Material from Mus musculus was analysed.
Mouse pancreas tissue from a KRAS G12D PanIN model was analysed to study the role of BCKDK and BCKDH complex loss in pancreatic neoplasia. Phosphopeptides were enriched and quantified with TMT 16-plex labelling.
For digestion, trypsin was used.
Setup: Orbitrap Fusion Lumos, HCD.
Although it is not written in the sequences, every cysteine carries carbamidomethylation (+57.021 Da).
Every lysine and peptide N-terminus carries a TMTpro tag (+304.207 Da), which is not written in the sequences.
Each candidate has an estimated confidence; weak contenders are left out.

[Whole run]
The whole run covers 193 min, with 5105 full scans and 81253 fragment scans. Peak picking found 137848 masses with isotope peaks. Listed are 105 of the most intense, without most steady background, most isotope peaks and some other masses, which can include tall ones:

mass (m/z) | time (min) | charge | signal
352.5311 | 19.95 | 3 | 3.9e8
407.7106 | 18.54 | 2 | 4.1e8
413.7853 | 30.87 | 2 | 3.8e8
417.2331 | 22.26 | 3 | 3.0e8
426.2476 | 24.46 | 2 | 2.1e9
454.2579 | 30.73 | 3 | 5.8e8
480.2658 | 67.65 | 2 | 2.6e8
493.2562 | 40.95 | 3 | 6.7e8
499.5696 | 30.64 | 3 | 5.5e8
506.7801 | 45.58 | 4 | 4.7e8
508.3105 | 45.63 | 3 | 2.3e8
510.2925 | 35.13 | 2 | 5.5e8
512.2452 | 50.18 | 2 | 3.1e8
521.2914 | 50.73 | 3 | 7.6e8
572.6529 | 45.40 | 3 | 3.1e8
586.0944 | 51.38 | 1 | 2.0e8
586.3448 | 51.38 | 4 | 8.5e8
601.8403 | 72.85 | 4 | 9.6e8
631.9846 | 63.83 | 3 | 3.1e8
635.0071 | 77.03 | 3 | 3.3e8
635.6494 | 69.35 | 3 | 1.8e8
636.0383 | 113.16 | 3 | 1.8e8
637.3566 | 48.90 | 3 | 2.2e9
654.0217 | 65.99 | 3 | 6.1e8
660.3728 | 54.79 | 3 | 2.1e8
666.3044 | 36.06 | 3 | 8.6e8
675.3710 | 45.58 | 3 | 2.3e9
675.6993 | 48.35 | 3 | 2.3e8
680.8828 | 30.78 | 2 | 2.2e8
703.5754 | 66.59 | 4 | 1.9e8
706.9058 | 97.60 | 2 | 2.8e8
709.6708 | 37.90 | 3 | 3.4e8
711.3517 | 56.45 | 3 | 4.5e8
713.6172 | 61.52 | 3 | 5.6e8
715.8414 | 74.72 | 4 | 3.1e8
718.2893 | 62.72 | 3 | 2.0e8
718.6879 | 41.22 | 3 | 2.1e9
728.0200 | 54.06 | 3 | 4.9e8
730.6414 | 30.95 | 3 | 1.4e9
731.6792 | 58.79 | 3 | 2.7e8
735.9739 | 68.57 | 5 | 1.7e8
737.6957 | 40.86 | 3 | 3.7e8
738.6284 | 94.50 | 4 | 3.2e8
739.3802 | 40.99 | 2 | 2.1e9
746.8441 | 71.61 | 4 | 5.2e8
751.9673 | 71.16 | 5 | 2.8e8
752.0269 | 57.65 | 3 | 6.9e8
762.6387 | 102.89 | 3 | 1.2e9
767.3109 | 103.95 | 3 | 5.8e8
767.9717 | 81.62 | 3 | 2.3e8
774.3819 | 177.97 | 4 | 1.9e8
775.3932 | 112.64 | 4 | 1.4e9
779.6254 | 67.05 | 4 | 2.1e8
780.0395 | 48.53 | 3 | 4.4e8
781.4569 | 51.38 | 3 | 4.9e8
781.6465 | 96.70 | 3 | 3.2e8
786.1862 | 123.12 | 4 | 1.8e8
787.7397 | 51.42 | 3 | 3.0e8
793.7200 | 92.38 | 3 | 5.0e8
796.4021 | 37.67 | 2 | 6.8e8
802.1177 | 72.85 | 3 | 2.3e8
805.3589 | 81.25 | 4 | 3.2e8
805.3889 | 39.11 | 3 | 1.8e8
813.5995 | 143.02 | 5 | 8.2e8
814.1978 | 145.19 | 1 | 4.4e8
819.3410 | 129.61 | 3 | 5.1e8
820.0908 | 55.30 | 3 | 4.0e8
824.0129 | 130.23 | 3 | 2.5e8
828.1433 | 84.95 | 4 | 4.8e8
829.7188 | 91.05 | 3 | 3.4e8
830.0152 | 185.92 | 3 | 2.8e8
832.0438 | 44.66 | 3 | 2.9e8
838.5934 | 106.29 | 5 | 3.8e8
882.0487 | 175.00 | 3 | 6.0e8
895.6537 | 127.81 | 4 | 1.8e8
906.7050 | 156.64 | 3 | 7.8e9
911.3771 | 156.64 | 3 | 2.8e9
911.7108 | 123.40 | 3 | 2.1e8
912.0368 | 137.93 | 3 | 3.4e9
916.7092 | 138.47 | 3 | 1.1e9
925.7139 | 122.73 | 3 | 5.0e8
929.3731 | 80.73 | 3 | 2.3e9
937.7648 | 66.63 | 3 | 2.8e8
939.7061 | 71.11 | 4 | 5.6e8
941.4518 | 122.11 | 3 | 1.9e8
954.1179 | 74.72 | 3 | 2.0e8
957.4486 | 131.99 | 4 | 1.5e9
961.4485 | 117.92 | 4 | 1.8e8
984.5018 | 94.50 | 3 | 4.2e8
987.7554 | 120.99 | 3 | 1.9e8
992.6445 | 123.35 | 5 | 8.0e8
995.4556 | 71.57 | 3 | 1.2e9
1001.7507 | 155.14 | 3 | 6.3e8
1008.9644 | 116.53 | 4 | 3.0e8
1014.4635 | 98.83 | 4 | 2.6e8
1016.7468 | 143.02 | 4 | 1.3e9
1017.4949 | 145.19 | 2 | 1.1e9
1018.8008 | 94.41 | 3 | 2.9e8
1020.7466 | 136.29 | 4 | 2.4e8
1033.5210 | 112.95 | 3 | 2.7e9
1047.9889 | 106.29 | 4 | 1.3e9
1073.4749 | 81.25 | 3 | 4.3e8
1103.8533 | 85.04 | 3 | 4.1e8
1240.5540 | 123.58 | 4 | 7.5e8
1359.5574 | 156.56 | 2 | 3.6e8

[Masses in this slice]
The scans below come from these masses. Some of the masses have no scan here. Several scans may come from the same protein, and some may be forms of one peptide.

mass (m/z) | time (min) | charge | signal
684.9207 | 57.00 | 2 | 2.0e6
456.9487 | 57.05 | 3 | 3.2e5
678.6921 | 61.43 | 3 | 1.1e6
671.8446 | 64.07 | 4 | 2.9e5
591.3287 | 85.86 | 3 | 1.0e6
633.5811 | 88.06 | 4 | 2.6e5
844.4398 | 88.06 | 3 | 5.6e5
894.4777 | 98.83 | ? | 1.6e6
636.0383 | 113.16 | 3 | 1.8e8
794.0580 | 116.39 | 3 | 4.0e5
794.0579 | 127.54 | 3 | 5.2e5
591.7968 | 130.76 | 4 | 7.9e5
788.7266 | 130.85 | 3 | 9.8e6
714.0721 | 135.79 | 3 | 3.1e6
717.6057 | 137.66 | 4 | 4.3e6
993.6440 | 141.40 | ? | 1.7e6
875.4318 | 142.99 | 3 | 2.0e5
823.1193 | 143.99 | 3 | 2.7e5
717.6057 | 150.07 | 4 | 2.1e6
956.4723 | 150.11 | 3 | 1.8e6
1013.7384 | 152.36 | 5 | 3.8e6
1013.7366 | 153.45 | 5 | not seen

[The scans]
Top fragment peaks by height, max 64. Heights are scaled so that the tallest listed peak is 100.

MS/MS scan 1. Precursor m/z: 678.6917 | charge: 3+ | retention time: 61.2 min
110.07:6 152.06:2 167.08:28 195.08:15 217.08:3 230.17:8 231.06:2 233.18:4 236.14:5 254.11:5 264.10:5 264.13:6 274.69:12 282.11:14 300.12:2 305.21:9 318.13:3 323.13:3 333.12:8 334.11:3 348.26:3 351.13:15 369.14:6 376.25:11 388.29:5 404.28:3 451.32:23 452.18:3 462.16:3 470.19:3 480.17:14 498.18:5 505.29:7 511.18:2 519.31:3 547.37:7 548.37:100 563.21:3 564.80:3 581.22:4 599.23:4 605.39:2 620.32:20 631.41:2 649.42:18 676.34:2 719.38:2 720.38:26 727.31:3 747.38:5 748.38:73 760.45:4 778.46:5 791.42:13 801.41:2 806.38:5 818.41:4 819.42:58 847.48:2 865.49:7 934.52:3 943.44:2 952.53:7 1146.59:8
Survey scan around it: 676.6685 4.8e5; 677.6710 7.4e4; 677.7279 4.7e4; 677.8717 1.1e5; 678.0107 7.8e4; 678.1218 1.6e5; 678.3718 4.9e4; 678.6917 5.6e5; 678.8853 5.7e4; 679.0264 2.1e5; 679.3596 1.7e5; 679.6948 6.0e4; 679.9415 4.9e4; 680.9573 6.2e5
Call: none found

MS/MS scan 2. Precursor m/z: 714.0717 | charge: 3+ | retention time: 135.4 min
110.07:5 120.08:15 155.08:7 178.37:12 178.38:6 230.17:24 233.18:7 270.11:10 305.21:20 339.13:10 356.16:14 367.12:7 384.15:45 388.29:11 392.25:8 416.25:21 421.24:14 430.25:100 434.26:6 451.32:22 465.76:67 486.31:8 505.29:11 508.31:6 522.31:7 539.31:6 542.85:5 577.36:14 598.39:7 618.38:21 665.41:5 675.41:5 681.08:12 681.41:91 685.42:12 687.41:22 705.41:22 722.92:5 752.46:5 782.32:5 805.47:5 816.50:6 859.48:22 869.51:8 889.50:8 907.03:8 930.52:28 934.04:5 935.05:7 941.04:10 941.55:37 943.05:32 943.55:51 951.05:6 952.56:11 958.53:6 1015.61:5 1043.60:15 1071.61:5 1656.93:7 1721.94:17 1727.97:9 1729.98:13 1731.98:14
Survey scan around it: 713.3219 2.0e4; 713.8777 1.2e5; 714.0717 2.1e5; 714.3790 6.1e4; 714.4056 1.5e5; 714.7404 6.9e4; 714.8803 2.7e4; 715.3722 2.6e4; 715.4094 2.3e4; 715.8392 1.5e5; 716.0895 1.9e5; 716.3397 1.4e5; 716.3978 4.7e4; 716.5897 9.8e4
Call: SFKLS[Phospho]GFSFK
Estimated confidence: 99%
Fragment matches: 120.08 is immonium F; 305.21 is tag ion; 392.25 is b1; 451.32 is y1; 486.31 is b3^2+; 539.31 is b2; 542.85 is b4^2+; 577.36 is b5-98^2+; 598.39 is y2; 681.41 is parent-98^3+; 685.42 is y3; 722.92 is b8-98^2+; 752.46 is y8-98^2+; 889.50 is y5; 958.53 is y6-98; 1071.61 is y7-98

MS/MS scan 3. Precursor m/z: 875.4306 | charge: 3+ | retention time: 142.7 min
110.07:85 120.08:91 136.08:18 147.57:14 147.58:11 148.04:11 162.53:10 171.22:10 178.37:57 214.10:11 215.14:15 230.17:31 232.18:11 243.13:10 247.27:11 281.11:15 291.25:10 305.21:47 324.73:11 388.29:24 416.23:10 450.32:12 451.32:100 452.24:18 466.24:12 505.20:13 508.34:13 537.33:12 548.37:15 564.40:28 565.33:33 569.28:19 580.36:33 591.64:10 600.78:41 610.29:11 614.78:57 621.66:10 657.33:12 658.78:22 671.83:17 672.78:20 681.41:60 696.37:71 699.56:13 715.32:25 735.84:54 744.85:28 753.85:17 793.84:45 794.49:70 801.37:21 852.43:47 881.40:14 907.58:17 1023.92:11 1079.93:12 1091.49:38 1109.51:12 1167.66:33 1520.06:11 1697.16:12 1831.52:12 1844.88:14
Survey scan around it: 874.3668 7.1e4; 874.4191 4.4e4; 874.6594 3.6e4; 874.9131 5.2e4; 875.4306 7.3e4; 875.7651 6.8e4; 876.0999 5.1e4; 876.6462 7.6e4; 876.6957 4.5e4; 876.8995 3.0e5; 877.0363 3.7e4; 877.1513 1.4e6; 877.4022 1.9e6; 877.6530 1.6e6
Call: PYMSS[Phospho]PCHIEMILTEK
Estimated confidence: 80%
Runners-up: PYMS[Phospho]SPCHIEMILTEK (confidence 15%)
Localization is not certain.
Fragment matches (top candidate): 110.07 is immonium H; 136.08 is immonium Y; 215.14 is int(LT); 243.13 is int(IE); 305.21 is tag ion; 451.32 is y1; 537.33 is a2; 565.33 is b2; 580.36 is y2; 672.78 is b8^2+; 681.41 is y3; 696.37 is b3; 744.85 is b10-98^2+; 793.84 is b10^2+; 794.49 is y4; 852.43 is b5-98; 907.58 is y5; 1109.51 is b7-98; 1167.66 is y7

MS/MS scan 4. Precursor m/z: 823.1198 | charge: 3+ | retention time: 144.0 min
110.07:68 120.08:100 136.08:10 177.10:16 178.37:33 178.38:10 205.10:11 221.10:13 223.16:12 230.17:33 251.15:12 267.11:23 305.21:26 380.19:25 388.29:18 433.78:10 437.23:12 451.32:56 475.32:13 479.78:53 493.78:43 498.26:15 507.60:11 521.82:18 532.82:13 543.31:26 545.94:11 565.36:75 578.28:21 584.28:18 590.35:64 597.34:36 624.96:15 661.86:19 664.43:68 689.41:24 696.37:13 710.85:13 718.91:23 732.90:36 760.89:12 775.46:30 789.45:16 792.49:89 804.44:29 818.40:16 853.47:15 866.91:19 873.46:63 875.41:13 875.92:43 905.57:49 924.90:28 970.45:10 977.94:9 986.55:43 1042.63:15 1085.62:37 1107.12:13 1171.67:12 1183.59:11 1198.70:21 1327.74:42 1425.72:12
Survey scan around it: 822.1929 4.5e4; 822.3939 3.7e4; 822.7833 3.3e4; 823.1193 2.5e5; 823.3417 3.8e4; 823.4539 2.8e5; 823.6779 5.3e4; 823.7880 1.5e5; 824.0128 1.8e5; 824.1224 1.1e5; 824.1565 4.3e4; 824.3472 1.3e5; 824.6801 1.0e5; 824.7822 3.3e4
Call: GLDVDS[Phospho]LVIEHIQVNK
Estimated confidence: 99%
Fragment matches: 110.07 is immonium H; 223.16 is int(HI-28); 251.15 is int(HI); 267.11 is int(EH); 305.21 is tag ion; 380.19 is int(IEH); 451.32 is y1; 475.32 is b2; 521.82 is y6^2+; 565.36 is y2; 590.35 is b3; 664.43 is y3; 689.41 is b4; 732.90 is b11-98^2+; 775.46 is y4-17; 789.45 is b12-98^2+; 792.49 is y4; 804.44 is b5; 853.47 is b13-98^2+; 873.46 is b6-98; 905.57 is y5; 986.55 is b7-98; 1042.63 is y6; 1085.62 is b8-98; 1171.67 is y7; 1183.59 is b8; 1198.70 is b9-98; 1327.74 is b10-98; 1425.72 is b10

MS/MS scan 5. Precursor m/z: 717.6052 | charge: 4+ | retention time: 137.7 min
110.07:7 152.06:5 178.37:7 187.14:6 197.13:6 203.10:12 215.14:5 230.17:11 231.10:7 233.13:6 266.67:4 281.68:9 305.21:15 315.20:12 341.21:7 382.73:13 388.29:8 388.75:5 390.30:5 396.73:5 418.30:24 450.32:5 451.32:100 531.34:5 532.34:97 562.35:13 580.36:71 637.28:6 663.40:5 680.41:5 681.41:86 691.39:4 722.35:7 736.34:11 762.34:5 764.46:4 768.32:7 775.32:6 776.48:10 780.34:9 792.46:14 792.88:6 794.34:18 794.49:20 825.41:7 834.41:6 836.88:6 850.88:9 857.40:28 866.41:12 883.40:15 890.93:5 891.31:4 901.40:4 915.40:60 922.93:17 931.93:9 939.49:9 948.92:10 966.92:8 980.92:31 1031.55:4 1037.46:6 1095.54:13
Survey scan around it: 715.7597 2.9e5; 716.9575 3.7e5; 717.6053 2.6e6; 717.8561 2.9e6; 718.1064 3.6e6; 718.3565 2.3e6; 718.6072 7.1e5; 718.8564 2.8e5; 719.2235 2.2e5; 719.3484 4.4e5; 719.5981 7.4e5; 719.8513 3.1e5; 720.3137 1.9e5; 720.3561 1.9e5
Call: INPYM[Oxidation]SS[Phospho]PCHIEMILTEK
Estimated confidence: 80%
Runners-up: INPYM[Oxidation]S[Phospho]SPCHIEMILTEK (confidence 20%)
Localization is not certain.
Fragment matches (top candidate): 110.07 is immonium H; 187.14 is int(LT-28); 197.13 is int(LT-18); 203.10 is int(TE-28); 215.14 is int(LT); 231.10 is int(TE); 281.68 is y2-18^2+; 305.21 is tag ion; 341.21 is y3^2+; 388.75 is y4-18^2+; 390.30 is a1; 418.30 is b1; 451.32 is y1; 532.34 is b2; 562.35 is y2-18; 580.36 is y2; 637.28 is int(PCHIE); 663.40 is y3-18; 681.41 is y3; 764.46 is a4; 768.32 is int(PCHIEM); 776.48 is y4-18; 792.46 is b4; 794.34 is b10^2+; 794.49 is y4; 850.88 is b11^2+; 866.41 is b12-98^2+; 915.40 is b12^2+; 931.93 is b13-98^2+; 939.49 is b5; 980.92 is b13^2+; 1037.46 is b14^2+; 1095.54 is b7-98

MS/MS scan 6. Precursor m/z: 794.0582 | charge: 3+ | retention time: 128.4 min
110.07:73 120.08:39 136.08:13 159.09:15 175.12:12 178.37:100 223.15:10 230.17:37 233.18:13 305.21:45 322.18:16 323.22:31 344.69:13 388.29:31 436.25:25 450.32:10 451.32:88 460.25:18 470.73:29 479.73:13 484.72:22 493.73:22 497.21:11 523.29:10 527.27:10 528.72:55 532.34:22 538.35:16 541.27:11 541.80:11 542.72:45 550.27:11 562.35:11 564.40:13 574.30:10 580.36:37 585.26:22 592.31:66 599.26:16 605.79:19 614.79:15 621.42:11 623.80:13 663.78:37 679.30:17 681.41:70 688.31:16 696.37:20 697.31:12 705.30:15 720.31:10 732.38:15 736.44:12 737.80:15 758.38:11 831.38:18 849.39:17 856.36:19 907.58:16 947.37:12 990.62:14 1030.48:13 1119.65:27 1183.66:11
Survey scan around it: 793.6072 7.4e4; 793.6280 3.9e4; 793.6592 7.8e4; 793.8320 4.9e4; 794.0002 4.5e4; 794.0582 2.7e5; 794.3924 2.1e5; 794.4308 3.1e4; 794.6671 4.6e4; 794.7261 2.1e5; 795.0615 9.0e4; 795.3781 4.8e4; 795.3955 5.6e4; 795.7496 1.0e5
Call: MSS[Phospho]PCHIEM[Oxidation]ILTEK
Estimated confidence: 98%
Fragment matches: 110.07 is immonium H; 305.21 is tag ion; 436.25 is b1; 451.32 is y1; 493.73 is b6-98^2+; 523.29 is b2; 542.72 is b6^2+; 550.27 is b7-98^2+; 562.35 is y2-18; 580.36 is y2; 592.31 is b3-98; 599.26 is b7^2+; 614.79 is b8-98^2+; 663.78 is b8^2+; 681.41 is y3; 688.31 is b9-98^2+; 849.39 is b5-98; 907.58 is y5; 947.37 is b5; 990.62 is y6-64; 1119.65 is y7-64; 1183.66 is y7

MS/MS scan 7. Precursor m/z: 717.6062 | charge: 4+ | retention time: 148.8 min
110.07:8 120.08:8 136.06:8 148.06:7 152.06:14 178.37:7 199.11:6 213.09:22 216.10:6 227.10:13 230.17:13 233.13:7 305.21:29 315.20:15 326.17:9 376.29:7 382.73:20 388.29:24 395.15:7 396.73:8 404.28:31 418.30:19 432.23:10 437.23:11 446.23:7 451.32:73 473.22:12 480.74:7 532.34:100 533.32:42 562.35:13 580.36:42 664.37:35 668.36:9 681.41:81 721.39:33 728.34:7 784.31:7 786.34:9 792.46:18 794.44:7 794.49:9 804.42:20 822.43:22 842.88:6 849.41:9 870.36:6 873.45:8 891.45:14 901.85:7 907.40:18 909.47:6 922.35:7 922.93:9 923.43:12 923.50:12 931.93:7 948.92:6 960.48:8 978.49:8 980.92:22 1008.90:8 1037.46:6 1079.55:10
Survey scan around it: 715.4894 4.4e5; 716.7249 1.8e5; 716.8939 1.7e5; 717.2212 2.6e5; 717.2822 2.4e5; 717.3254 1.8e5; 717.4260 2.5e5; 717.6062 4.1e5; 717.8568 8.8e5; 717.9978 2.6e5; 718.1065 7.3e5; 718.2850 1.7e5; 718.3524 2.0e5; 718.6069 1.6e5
Against scan 6, this peptide measures about 487.24 Da heavier. Shared peaks include scan 6's y1, y2 and y3. Shifted by that mass, divided by the ion's charge: that scan's b1 to 923.50 (b5 here), b6^2+ to 786.34 (b10^2+ here), b7^2+ to 842.88 (b11^2+ here), b8^2+ to 907.40 (b12^2+ here).
Call: INPYMSS[Phospho]PCHIEM[Oxidation]ILTEK
Estimated confidence: 85%
Runners-up: INPYMS[Phospho]SPCHIEM[Oxidation]ILTEK (confidence 15%)
Localization is not certain.
Fragment matches (top candidate): 110.07 is immonium H; 305.21 is tag ion; 418.30 is b1; 451.32 is y1; 532.34 is b2; 562.35 is y2-18; 580.36 is y2; 681.41 is y3; 784.31 is int(PCHIEM[Oxidation]); 786.34 is b10^2+; 792.46 is b4; 794.49 is y4; 842.88 is b11^2+; 907.40 is b12^2+; 923.50 is b5; 931.93 is b13-98^2+; 980.92 is b13^2+; 1037.46 is b14^2+; 1079.55 is b7-98

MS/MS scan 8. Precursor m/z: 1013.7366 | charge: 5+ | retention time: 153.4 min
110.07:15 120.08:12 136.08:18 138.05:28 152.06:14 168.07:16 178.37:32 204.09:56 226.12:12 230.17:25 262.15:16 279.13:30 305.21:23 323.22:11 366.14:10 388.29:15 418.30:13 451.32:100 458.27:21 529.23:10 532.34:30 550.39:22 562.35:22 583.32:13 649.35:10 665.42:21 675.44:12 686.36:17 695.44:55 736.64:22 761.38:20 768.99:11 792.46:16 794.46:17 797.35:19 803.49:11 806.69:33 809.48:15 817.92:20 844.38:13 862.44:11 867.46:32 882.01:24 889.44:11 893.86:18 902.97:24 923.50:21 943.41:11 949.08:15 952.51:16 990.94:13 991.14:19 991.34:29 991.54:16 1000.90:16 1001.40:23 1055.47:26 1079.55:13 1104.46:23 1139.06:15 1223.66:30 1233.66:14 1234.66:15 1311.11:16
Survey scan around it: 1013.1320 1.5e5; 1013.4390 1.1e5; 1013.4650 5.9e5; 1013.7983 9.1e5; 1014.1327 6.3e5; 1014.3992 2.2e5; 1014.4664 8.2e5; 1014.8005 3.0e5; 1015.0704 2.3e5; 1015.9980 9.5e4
Relative to scan 7, this peptide measures about 2197.25 Da heavier. Shared peaks include scan 7's b1, b2, b4, b5 and y1.
Call: INPYMSS[Phospho]PCHIEMILTEKEQIVPKPEEEVAQK
Estimated confidence: 70%
Runners-up: INPYMS[Phospho]SPCHIEMILTEKEQIVPKPEEEVAQK (confidence 15%)
Localization is not certain.
Fragment matches (top candidate): 110.07 is immonium H; 136.08 is immonium Y; 305.21 is tag ion; 418.30 is b1; 451.32 is y1; 532.34 is b2; 562.35 is y2-17; 792.46 is b4; 803.49 is int(KEQI); 882.01 is y10^2+; 923.50 is b5; 1079.55 is b7-98; 1233.66 is y8; 1234.66 is y8 iso1

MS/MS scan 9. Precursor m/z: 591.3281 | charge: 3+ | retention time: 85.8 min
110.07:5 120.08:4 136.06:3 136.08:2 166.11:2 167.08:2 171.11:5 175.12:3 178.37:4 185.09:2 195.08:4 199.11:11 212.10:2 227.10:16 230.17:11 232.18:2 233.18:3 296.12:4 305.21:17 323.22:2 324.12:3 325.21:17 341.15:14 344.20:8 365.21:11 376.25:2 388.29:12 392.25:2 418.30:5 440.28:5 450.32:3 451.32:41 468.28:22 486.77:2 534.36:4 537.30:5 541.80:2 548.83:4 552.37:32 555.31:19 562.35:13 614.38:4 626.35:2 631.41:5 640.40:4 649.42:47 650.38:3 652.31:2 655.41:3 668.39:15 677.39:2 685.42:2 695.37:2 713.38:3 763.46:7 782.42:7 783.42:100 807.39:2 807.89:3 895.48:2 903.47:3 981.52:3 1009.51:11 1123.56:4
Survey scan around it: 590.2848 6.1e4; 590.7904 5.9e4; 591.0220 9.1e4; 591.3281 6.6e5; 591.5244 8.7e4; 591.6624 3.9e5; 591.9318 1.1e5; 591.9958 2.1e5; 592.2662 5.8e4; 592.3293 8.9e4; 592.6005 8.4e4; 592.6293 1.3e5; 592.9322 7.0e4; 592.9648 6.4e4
Call: YSLDPENPTK
Estimated confidence: 99%
Fragment matches: 136.08 is immonium Y; 171.11 is int(PT-28); 199.11 is int(PT); 212.10 is int(NP); 227.10 is int(PE); 305.21 is tag ion; 325.21 is y3^2+; 341.15 is int(PEN); 440.28 is a1; 451.32 is y1; 468.28 is b1; 486.77 is y6-17^2+; 534.36 is y2-18; 537.30 is b2-18; 552.37 is y2; 555.31 is b2; 631.41 is y3-18; 640.40 is a3; 649.42 is y3; 650.38 is b3-18; 668.39 is b3; 763.46 is y4; 783.42 is b4; 981.52 is a6; 1009.51 is b6; 1123.56 is b7

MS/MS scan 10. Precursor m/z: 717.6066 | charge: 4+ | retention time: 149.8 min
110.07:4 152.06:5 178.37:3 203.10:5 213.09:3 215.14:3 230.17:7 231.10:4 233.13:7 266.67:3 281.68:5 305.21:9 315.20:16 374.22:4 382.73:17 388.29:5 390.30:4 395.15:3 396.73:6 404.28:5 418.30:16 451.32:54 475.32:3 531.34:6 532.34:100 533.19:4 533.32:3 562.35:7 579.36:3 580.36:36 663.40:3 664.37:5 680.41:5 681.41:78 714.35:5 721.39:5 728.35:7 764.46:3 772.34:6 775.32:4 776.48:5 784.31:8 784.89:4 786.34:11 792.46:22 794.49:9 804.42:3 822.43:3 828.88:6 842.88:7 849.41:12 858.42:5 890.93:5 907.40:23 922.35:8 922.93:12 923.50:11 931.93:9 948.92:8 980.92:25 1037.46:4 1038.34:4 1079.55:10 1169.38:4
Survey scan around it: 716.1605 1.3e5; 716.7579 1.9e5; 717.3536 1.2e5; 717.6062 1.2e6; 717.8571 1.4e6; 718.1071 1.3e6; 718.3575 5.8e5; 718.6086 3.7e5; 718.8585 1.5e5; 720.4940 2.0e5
Same precursor as scan 7. Recurring here: that scan's b11^2+, b12^2+, b13^2+, b14^2+, y1, y2, y3 and y4.
Call: INPYMSS[Phospho]PCHIEM[Oxidation]ILTEK
Estimated confidence: 80%
Runners-up: INPYMS[Phospho]SPCHIEM[Oxidation]ILTEK (confidence 20%)
Localization is not certain.
Fragment matches (top candidate): 110.07 is immonium H; 203.10 is int(TE-28); 213.09 is int(TE-18); 215.14 is int(LT); 231.10 is int(TE); 281.68 is y2-18^2+; 305.21 is tag ion; 390.30 is a1; 395.15 is int(PCH); 418.30 is b1; 451.32 is y1; 532.34 is b2; 562.35 is y2-18; 580.36 is y2; 663.40 is y3-18; 681.41 is y3; 764.46 is a4; 776.48 is y4-18; 784.31 is int(PCHIEM[Oxidation]); 786.34 is b10^2+; 792.46 is b4; 794.49 is y4; 842.88 is b11^2+; 858.42 is b12-98^2+; 907.40 is b12^2+; 923.50 is b5; 931.93 is b13-98^2+; 980.92 is b13^2+; 1037.46 is b14^2+; 1079.55 is b7-98

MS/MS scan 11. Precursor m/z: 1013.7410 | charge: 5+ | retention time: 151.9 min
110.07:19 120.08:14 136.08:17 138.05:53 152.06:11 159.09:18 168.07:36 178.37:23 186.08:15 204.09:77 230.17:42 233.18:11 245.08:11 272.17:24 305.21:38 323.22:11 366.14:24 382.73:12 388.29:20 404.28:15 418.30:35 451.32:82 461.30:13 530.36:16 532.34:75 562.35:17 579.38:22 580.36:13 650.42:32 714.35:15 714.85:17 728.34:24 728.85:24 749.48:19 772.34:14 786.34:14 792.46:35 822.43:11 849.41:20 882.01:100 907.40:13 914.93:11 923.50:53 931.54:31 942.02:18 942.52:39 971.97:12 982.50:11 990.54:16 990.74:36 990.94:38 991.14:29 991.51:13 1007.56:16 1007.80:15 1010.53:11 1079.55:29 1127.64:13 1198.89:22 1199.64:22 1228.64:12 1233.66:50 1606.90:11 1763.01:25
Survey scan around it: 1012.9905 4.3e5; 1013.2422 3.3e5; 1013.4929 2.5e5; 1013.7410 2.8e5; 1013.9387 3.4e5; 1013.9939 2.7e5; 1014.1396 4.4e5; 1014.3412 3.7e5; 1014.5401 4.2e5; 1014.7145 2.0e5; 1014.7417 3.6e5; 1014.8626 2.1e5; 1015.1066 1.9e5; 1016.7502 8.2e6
Relative to scan 7, the neutral mass is about 2197.27 Da heavier. Recurring here: that scan's b1, b2, b4, b5, b10^2+, b12^2+ and y1.
Call: INPYMSS[Phospho]PCHIEMILTEKEQIVPKPEEEVAQK
Estimated confidence: 98%
Fragment matches: 110.07 is immonium H; 136.08 is immonium Y; 305.21 is tag ion; 418.30 is b1; 451.32 is y1; 530.36 is int(PK); 532.34 is b2; 562.35 is y2-17; 579.38 is y2; 650.42 is y3; 749.48 is y4; 786.34 is b10^2+; 792.46 is b4; 882.01 is y10^2+; 907.40 is b12^2+; 923.50 is b5; 931.54 is y11^2+; 990.54 is y6-17; 1007.56 is y6; 1010.53 is b6; 1079.55 is b7-98; 1127.64 is y21^3+; 1233.66 is y8; 1763.01 is y10

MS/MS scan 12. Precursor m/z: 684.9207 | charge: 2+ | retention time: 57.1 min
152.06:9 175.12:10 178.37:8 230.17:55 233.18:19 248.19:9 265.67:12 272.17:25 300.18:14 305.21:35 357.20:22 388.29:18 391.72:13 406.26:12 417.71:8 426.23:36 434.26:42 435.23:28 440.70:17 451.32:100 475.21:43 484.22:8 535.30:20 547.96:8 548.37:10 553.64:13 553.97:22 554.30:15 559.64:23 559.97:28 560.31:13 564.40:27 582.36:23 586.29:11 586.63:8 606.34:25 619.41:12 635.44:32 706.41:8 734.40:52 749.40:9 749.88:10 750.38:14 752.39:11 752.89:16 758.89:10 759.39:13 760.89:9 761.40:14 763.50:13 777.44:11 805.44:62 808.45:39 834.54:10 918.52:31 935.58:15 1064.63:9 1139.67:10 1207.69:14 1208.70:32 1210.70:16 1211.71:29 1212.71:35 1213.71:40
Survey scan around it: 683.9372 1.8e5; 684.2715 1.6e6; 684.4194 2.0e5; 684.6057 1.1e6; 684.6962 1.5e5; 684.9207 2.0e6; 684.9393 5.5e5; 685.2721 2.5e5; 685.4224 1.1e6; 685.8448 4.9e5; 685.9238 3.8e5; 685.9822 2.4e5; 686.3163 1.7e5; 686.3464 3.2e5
Call: ETAQAIK
Estimated confidence: 85%
Runners-up: ETAQALK (confidence 15%)
These differ only by I and L, which have the same mass.
Fragment matches (top candidate): 305.21 is tag ion; 406.26 is a1; 434.26 is b1; 451.32 is y1; 535.30 is b2; 564.40 is y2; 606.34 is b3; 635.44 is y3; 706.41 is a4; 734.40 is b4; 763.50 is y4; 777.44 is a5; 805.44 is b5; 834.54 is y5; 918.52 is b6; 935.58 is y6

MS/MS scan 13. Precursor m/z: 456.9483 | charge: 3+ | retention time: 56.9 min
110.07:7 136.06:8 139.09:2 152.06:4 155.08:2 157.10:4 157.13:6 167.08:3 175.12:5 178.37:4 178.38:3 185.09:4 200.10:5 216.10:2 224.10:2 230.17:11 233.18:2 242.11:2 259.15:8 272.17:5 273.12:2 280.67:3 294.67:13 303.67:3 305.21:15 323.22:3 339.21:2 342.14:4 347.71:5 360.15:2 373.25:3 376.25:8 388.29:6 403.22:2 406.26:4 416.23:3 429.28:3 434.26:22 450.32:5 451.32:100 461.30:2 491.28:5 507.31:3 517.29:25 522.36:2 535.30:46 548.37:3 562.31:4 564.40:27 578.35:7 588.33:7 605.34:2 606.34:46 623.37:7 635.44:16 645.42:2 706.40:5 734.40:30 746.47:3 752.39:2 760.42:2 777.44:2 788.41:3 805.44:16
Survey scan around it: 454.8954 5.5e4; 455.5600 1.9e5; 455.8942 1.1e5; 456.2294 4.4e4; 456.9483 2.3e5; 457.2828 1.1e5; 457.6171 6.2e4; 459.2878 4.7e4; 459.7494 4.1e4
The same neutral mass as scan 12, in a different charge state and at about the same time. The peaks in common include scan 12's b1, b2, b3, b4, b5, y1, y2 and y3.
Call: ETAQAIK
Estimated confidence: 85%
Runners-up: ETAQALK (confidence 15%)
These differ only by I and L, which have the same mass.
Fragment matches (top candidate): 200.10 is int(AQ); 305.21 is tag ion; 406.26 is a1; 434.26 is b1; 451.32 is y1; 507.31 is a2; 517.29 is b2-18; 535.30 is b2; 564.40 is y2; 578.35 is a3; 588.33 is b3-18; 606.34 is b3; 635.44 is y3; 706.40 is a4; 734.40 is b4; 746.47 is y4-17; 777.44 is a5; 788.41 is b5-17; 805.44 is b5

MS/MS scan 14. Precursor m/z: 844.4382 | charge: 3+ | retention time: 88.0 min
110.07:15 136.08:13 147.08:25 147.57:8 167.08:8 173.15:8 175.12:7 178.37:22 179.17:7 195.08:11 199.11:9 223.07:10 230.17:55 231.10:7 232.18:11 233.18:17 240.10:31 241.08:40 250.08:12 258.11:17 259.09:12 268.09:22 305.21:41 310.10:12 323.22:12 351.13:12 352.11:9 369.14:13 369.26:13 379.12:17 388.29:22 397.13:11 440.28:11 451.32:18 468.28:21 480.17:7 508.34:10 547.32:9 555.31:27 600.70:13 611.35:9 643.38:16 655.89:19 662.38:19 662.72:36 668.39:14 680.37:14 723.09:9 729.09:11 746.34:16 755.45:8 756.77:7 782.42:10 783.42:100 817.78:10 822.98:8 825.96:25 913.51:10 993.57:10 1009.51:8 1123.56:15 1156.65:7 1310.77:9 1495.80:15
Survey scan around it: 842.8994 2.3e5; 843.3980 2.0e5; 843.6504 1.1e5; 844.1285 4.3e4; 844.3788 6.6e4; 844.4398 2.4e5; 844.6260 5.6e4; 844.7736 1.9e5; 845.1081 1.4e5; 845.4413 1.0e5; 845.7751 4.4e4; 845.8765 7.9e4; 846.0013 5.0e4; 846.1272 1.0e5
Compared with scan 9, the neutral mass is about 759.33 Da heavier. Recurring here: that scan's b1, b2, b3, b4, b6, b7 and y1.
Call: YSLDPENPTKS[Phospho]CK
Estimated confidence: 90%
Runners-up: YSLDPENPT[Phospho]KSCK (confidence 10%)
Localization is not certain.
Fragment matches (top candidate): 136.08 is immonium Y; 305.21 is tag ion; 440.28 is a1; 451.32 is y1; 468.28 is b1; 555.31 is b2; 611.35 is y2; 655.89 is y6-98^2+; 668.39 is b3; 680.37 is y3-98; 783.42 is b4; 825.96 is y9-98^2+; 1009.51 is b6; 1123.56 is b7; 1310.77 is y6-98

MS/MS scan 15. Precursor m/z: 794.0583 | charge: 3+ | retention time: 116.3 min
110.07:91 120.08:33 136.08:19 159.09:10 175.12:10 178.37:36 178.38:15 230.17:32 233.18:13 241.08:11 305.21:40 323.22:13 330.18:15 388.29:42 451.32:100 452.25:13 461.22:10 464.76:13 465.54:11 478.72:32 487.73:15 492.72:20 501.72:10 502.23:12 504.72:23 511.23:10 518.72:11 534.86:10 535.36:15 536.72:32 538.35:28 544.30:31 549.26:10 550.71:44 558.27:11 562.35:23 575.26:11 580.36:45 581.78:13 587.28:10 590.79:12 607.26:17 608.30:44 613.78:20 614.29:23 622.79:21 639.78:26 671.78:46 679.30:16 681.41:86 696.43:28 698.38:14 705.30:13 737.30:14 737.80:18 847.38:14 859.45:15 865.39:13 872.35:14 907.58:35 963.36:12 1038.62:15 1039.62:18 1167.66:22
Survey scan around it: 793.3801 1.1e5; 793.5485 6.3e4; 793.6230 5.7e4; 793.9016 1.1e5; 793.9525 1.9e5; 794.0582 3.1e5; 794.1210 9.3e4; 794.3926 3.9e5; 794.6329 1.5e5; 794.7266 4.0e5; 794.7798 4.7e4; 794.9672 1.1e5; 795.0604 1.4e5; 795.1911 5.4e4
The same precursor as scan 6, but 12 min earlier. A modification may sit on another residue here, which would move the fragments between the two sites. Recurring here: that scan's y1, y2, y3 and y5.
Call: M[Oxidation]SS[Phospho]PCHIEMILTEK
Estimated confidence: 80%
Runners-up: M[Oxidation]S[Phospho]SPCHIEMILTEK (confidence 15%)
Localization is not certain.
Fragment matches (top candidate): 110.07 is immonium H; 305.21 is tag ion; 451.32 is y1; 452.25 is b1; 501.72 is b6-98^2+; 502.23 is b6-98^2+ iso1; 511.23 is int(HIEM); 550.71 is b6^2+; 558.27 is b7-98^2+; 562.35 is y2-18; 580.36 is y2; 607.26 is b7^2+; 608.30 is b3-98; 622.79 is b8-98^2+; 671.78 is b8^2+; 681.41 is y3; 737.30 is b9^2+; 737.80 is b9^2+ iso1; 865.39 is b5-98; 907.58 is y5; 963.36 is b5; 1038.62 is y6; 1039.62 is y6 iso1; 1167.66 is y7

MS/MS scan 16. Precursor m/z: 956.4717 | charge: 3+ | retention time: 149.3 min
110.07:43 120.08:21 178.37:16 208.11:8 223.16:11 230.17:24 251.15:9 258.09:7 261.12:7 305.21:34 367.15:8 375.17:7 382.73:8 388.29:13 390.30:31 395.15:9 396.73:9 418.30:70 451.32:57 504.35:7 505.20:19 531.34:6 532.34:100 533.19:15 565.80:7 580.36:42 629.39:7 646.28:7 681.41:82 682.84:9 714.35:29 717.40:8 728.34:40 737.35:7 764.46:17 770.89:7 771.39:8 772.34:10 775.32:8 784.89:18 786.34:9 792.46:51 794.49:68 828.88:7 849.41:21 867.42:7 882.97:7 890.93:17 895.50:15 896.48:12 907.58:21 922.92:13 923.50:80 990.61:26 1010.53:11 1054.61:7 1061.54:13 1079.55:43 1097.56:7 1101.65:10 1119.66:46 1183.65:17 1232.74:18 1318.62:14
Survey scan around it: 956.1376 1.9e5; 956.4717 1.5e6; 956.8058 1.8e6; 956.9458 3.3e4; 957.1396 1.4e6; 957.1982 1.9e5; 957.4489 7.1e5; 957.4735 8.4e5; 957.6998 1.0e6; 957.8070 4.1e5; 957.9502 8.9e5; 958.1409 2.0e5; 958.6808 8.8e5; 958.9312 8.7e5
Same neutral mass as scan 7, at another charge. Recurring here: that scan's b2, b4, b5, b10^2+, y1, y2, y3 and y4.
Call: INPYMSS[Phospho]PCHIEM[Oxidation]ILTEK
Estimated confidence: 98%
Fragment matches: 110.07 is immonium H; 223.16 is int(HI-28); 251.15 is int(HI); 258.09 is int(PC); 261.12 is int(PY); 305.21 is tag ion; 375.17 is int(NPY); 390.30 is a1; 395.15 is int(PCH); 418.30 is b1; 451.32 is y1; 504.35 is a2; 532.34 is b2; 580.36 is y2; 629.39 is b3; 681.41 is y3; 717.40 is y9^2+; 737.35 is b10-98^2+; 764.46 is a4; 786.34 is b10^2+; 792.46 is b4; 794.49 is y4; 895.50 is a5; 907.58 is y5; 923.50 is b5; 990.61 is y6-64; 1010.53 is b6; 1054.61 is y6; 1079.55 is b7-98; 1119.66 is y7-64; 1183.65 is y7; 1232.74 is y8-64

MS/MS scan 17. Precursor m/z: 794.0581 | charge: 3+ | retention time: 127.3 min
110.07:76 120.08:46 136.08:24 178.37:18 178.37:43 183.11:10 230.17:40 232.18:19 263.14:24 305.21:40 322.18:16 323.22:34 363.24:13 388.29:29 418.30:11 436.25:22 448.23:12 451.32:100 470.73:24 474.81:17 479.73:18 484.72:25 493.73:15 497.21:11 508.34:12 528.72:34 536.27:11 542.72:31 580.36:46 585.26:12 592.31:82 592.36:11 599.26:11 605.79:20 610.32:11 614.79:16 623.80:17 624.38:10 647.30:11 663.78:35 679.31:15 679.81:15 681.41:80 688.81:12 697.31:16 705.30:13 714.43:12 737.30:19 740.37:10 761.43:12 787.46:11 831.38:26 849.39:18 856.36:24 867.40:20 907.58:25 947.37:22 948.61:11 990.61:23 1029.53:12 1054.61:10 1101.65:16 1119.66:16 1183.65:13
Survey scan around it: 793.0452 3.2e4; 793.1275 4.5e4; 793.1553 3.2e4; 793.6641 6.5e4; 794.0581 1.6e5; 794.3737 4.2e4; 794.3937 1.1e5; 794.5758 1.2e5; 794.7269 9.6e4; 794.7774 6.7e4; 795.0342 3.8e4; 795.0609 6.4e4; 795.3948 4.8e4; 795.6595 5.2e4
Same precursor as scan 6. Shared peaks include that scan's b6^2+, b7^2+, b8^2+, y1, y2, y3, y5 and y7.
Call: MSS[Phospho]PCHIEM[Oxidation]ILTEK
Estimated confidence: 85%
Runners-up: MS[Phospho]SPCHIEM[Oxidation]ILTEK (confidence 15%)
Localization is not certain.
Fragment matches (top candidate): 110.07 is immonium H; 305.21 is tag ion; 436.25 is b1; 451.32 is y1; 493.73 is b6-98^2+; 542.72 is b6^2+; 580.36 is y2; 592.31 is b3-98; 599.26 is b7^2+; 614.79 is b8-98^2+; 663.78 is b8^2+; 681.41 is y3; 737.30 is b9^2+; 849.39 is b5-98; 907.58 is y5; 947.37 is b5; 990.61 is y6-64; 1054.61 is y6; 1119.66 is y7-64; 1183.65 is y7

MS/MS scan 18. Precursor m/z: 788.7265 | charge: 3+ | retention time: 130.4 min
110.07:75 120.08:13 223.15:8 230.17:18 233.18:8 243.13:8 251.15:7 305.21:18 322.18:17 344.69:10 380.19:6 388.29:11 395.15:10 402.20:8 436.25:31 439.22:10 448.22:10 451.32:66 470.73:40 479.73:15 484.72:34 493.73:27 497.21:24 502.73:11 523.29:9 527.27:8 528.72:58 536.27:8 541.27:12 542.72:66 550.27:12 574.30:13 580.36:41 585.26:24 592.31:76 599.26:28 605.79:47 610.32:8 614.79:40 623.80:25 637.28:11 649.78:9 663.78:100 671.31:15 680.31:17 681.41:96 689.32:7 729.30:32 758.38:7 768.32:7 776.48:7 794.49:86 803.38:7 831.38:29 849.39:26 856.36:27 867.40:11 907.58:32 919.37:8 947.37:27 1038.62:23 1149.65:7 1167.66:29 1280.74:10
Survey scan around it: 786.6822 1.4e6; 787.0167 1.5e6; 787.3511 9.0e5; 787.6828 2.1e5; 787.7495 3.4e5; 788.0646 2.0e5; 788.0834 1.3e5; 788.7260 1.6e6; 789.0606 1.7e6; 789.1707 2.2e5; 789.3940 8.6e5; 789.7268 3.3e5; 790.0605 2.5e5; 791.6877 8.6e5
Relative to scan 17, this peptide measures about 15.99 Da lighter. Shared peaks include that scan's b5, b6^2+, b7^2+, b8^2+, y1, y2, y3 and y5. Moved by the same mass, divided by the ion's charge: scan 17's b9^2+ to 729.30, y6 to 1038.62, y7 to 1167.66.
Call: MSS[Phospho]PCHIEMILTEK
Estimated confidence: 98%
Fragment matches: 110.07 is immonium H; 223.15 is int(HI-28); 243.13 is int(IE); 251.15 is int(HI); 305.21 is tag ion; 380.19 is int(HIE); 395.15 is int(PCH); 436.25 is b1; 451.32 is y1; 493.73 is b6-98^2+; 523.29 is b2; 542.72 is b6^2+; 550.27 is b7-98^2+; 580.36 is y2; 592.31 is b3-98; 599.26 is b7^2+; 614.79 is b8-98^2+; 637.28 is int(PCHIE); 663.78 is b8^2+; 680.31 is b9-98^2+; 681.41 is y3; 729.30 is b9^2+; 768.32 is int(PCHIEM); 776.48 is y4-18; 794.49 is y4; 849.39 is b5-98; 907.58 is y5; 919.37 is a5; 947.37 is b5; 1038.62 is y6; 1149.65 is y7-18; 1167.66 is y7; 1280.74 is y8

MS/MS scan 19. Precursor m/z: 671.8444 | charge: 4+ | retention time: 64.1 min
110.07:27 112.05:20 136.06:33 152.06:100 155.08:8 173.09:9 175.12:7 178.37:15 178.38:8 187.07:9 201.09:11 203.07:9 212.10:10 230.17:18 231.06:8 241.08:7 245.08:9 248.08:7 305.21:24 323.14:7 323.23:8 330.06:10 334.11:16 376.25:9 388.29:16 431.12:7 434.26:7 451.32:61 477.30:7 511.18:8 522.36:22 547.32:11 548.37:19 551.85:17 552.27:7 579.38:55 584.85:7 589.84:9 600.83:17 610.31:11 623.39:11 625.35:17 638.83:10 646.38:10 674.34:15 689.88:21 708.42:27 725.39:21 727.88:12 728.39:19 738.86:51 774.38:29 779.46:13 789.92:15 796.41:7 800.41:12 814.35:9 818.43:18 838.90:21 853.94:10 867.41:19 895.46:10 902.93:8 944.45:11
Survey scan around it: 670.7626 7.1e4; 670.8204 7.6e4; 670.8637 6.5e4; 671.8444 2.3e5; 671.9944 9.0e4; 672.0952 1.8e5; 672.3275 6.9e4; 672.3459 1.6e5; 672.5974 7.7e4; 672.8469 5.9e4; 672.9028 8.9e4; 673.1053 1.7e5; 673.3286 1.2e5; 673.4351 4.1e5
Call: KES[Phospho]GEGAEAEGATAEGAK
Estimated confidence: 99%
Fragment matches: 155.08 is int(AT-18); 173.09 is int(AT); 187.07 is int(GE); 201.09 is int(AE); 305.21 is tag ion; 451.32 is y1; 522.36 is y2; 579.38 is y3; 589.84 is b6-98^2+; 610.31 is b5^2+; 625.35 is b7-98^2+; 638.83 is b6^2+; 674.34 is b7^2+; 689.88 is b8-98^2+; 708.42 is y4; 725.39 is b9-98^2+; 738.86 is b8^2+; 774.38 is b9^2+; 779.46 is y5; 789.92 is b10-98^2+; 818.43 is b11-98^2+; 838.90 is b10^2+; 853.94 is b12-98^2+; 867.41 is b11^2+; 895.46 is parent^3+; 902.93 is b12^2+; 944.45 is b13-18^2+

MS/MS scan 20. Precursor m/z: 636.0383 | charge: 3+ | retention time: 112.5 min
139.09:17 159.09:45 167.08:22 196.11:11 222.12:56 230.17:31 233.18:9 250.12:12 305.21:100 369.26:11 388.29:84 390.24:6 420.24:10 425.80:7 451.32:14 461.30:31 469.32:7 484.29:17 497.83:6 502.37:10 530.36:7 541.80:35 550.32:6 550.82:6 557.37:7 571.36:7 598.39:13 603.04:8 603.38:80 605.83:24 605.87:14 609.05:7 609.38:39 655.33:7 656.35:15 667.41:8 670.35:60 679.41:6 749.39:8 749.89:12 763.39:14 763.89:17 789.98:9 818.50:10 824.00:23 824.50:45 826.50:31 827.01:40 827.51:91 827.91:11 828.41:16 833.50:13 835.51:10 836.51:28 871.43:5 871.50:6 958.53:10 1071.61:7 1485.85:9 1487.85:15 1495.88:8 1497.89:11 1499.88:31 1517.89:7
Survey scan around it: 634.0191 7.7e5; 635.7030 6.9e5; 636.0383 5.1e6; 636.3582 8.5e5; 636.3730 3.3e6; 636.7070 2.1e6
Against scan 2, this peptide measures about 234.10 Da lighter. Recurring here: scan 2's y1 and y2. Shifted by that mass, divided by the ion's charge: that scan's b3^2+ to 369.26 (b1^2+ here), b4^2+ to 425.80 (b2^2+ here).
Call: KLSGFS[Phospho]FK
Estimated confidence: 90%
Fragment matches: 305.21 is tag ion; 369.26 is b1^2+; 425.80 is b2^2+; 451.32 is y1; 469.32 is b3^2+; 497.83 is b4^2+; 571.36 is b5^2+; 598.39 is y2; 603.38 is parent-98^3+; 605.87 is b6-98^2+; 667.41 is y3-98; 679.41 is b7-98^2+; 871.50 is y5-98; 958.53 is y6-98; 1071.61 is y7-98

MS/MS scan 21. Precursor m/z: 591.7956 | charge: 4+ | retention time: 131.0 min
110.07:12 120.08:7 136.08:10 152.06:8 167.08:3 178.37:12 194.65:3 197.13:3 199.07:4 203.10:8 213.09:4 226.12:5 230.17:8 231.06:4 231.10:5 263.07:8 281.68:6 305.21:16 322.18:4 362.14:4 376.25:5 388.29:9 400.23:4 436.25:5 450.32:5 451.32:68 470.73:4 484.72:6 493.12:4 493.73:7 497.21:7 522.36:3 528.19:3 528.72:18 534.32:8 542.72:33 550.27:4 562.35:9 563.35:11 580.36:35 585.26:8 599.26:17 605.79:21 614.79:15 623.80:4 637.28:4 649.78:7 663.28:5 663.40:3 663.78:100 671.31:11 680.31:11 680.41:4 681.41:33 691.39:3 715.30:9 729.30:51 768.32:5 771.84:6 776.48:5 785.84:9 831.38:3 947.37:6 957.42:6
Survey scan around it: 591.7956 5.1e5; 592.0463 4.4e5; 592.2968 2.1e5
Same neutral mass as scan 18, in a different charge state. Recurring here: that scan's b5, b6^2+, b7^2+, b8^2+, b9^2+, y1, y2 and y3.
Call: MSS[Phospho]PCHIEMILTEK
Estimated confidence: 80%
Runners-up: MS[Phospho]SPCHIEMILTEK (confidence 15%)
Localization is not certain.
Fragment matches (top candidate): 110.07 is immonium H; 203.10 is int(TE-28); 213.09 is int(TE-18); 231.10 is int(TE); 281.68 is y2-18^2+; 305.21 is tag ion; 436.25 is b1; 451.32 is y1; 493.73 is b6-98^2+; 542.72 is b6^2+; 550.27 is b7-98^2+; 562.35 is y2-18; 580.36 is y2; 599.26 is b7^2+; 614.79 is b8-98^2+; 637.28 is int(PCHIE); 663.40 is y3-18; 663.78 is b8^2+; 680.31 is b9-98^2+; 681.41 is y3; 729.30 is b9^2+; 768.32 is int(PCHIEM); 776.48 is y4-18; 785.84 is b10^2+; 947.37 is b5; 957.42 is b13^2+

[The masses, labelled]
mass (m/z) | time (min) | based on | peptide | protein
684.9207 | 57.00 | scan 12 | ETAQAIK | Rpl17 (or a close relative)
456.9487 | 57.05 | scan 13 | ETAQAIK | Rpl17 (or a close relative)
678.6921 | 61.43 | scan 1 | unknown | -
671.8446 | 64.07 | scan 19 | KES[Phospho]GEGAEAEGATAEGAK | Marcks
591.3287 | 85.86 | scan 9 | YSLDPENPTK | Rpl17
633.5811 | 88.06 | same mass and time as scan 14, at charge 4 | YSLDPENPTKS[Phospho]CK (site uncertain) | Rpl17
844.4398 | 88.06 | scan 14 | YSLDPENPTKS[Phospho]CK (site uncertain) | Rpl17
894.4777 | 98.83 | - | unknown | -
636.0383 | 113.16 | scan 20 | KLSGFS[Phospho]FK | Marcks
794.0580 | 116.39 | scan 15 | M[Oxidation]SS[Phospho]PCHIEMILTEK (site uncertain) | Rpl17
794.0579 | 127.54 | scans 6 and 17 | MSS[Phospho]PCHIEM[Oxidation]ILTEK | Rpl17
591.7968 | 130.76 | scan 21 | MSS[Phospho]PCHIEMILTEK (site uncertain) | Rpl17
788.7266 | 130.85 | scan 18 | MSS[Phospho]PCHIEMILTEK | Rpl17
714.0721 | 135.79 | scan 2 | SFKLS[Phospho]GFSFK | Marcks
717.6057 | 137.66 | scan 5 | INPYM[Oxidation]SS[Phospho]PCHIEMILTEK (site uncertain) | Rpl17
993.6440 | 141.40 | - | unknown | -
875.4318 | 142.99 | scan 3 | PYMSS[Phospho]PCHIEMILTEK (site uncertain) | Rpl17
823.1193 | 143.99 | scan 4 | GLDVDS[Phospho]LVIEHIQVNK | Rpl17
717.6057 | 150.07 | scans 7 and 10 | INPYMSS[Phospho]PCHIEM[Oxidation]ILTEK (site uncertain) | Rpl17
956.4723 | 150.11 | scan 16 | INPYMSS[Phospho]PCHIEM[Oxidation]ILTEK | Rpl17
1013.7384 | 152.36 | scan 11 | INPYMSS[Phospho]PCHIEMILTEKEQIVPKPEEEVAQK | Rpl17
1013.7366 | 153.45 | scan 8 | INPYMSS[Phospho]PCHIEMILTEKEQIVPKPEEEVAQK (site uncertain) | Rpl17

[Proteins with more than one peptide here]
- Scans 2, 19 and 20: 3 peptides of Myristoylated alanine-rich C-kinase substrate (Marcks, P26645). These scans cover residues 156-165 and 169-186 of its 309 residues.
- Scans 3, 4, 5, 6, 7, 8, 9, 10, 11, 12, 13, 14, 15, 16, 17, 18 and 21: 8 peptides of Large ribosomal subunit protein uL22 (Rpl17, Q9CPR4). These scans cover residues 4-16, 31-37, 106-121 and 136-167 of its 184 residues. 1 of the peptides could also come from a close relative.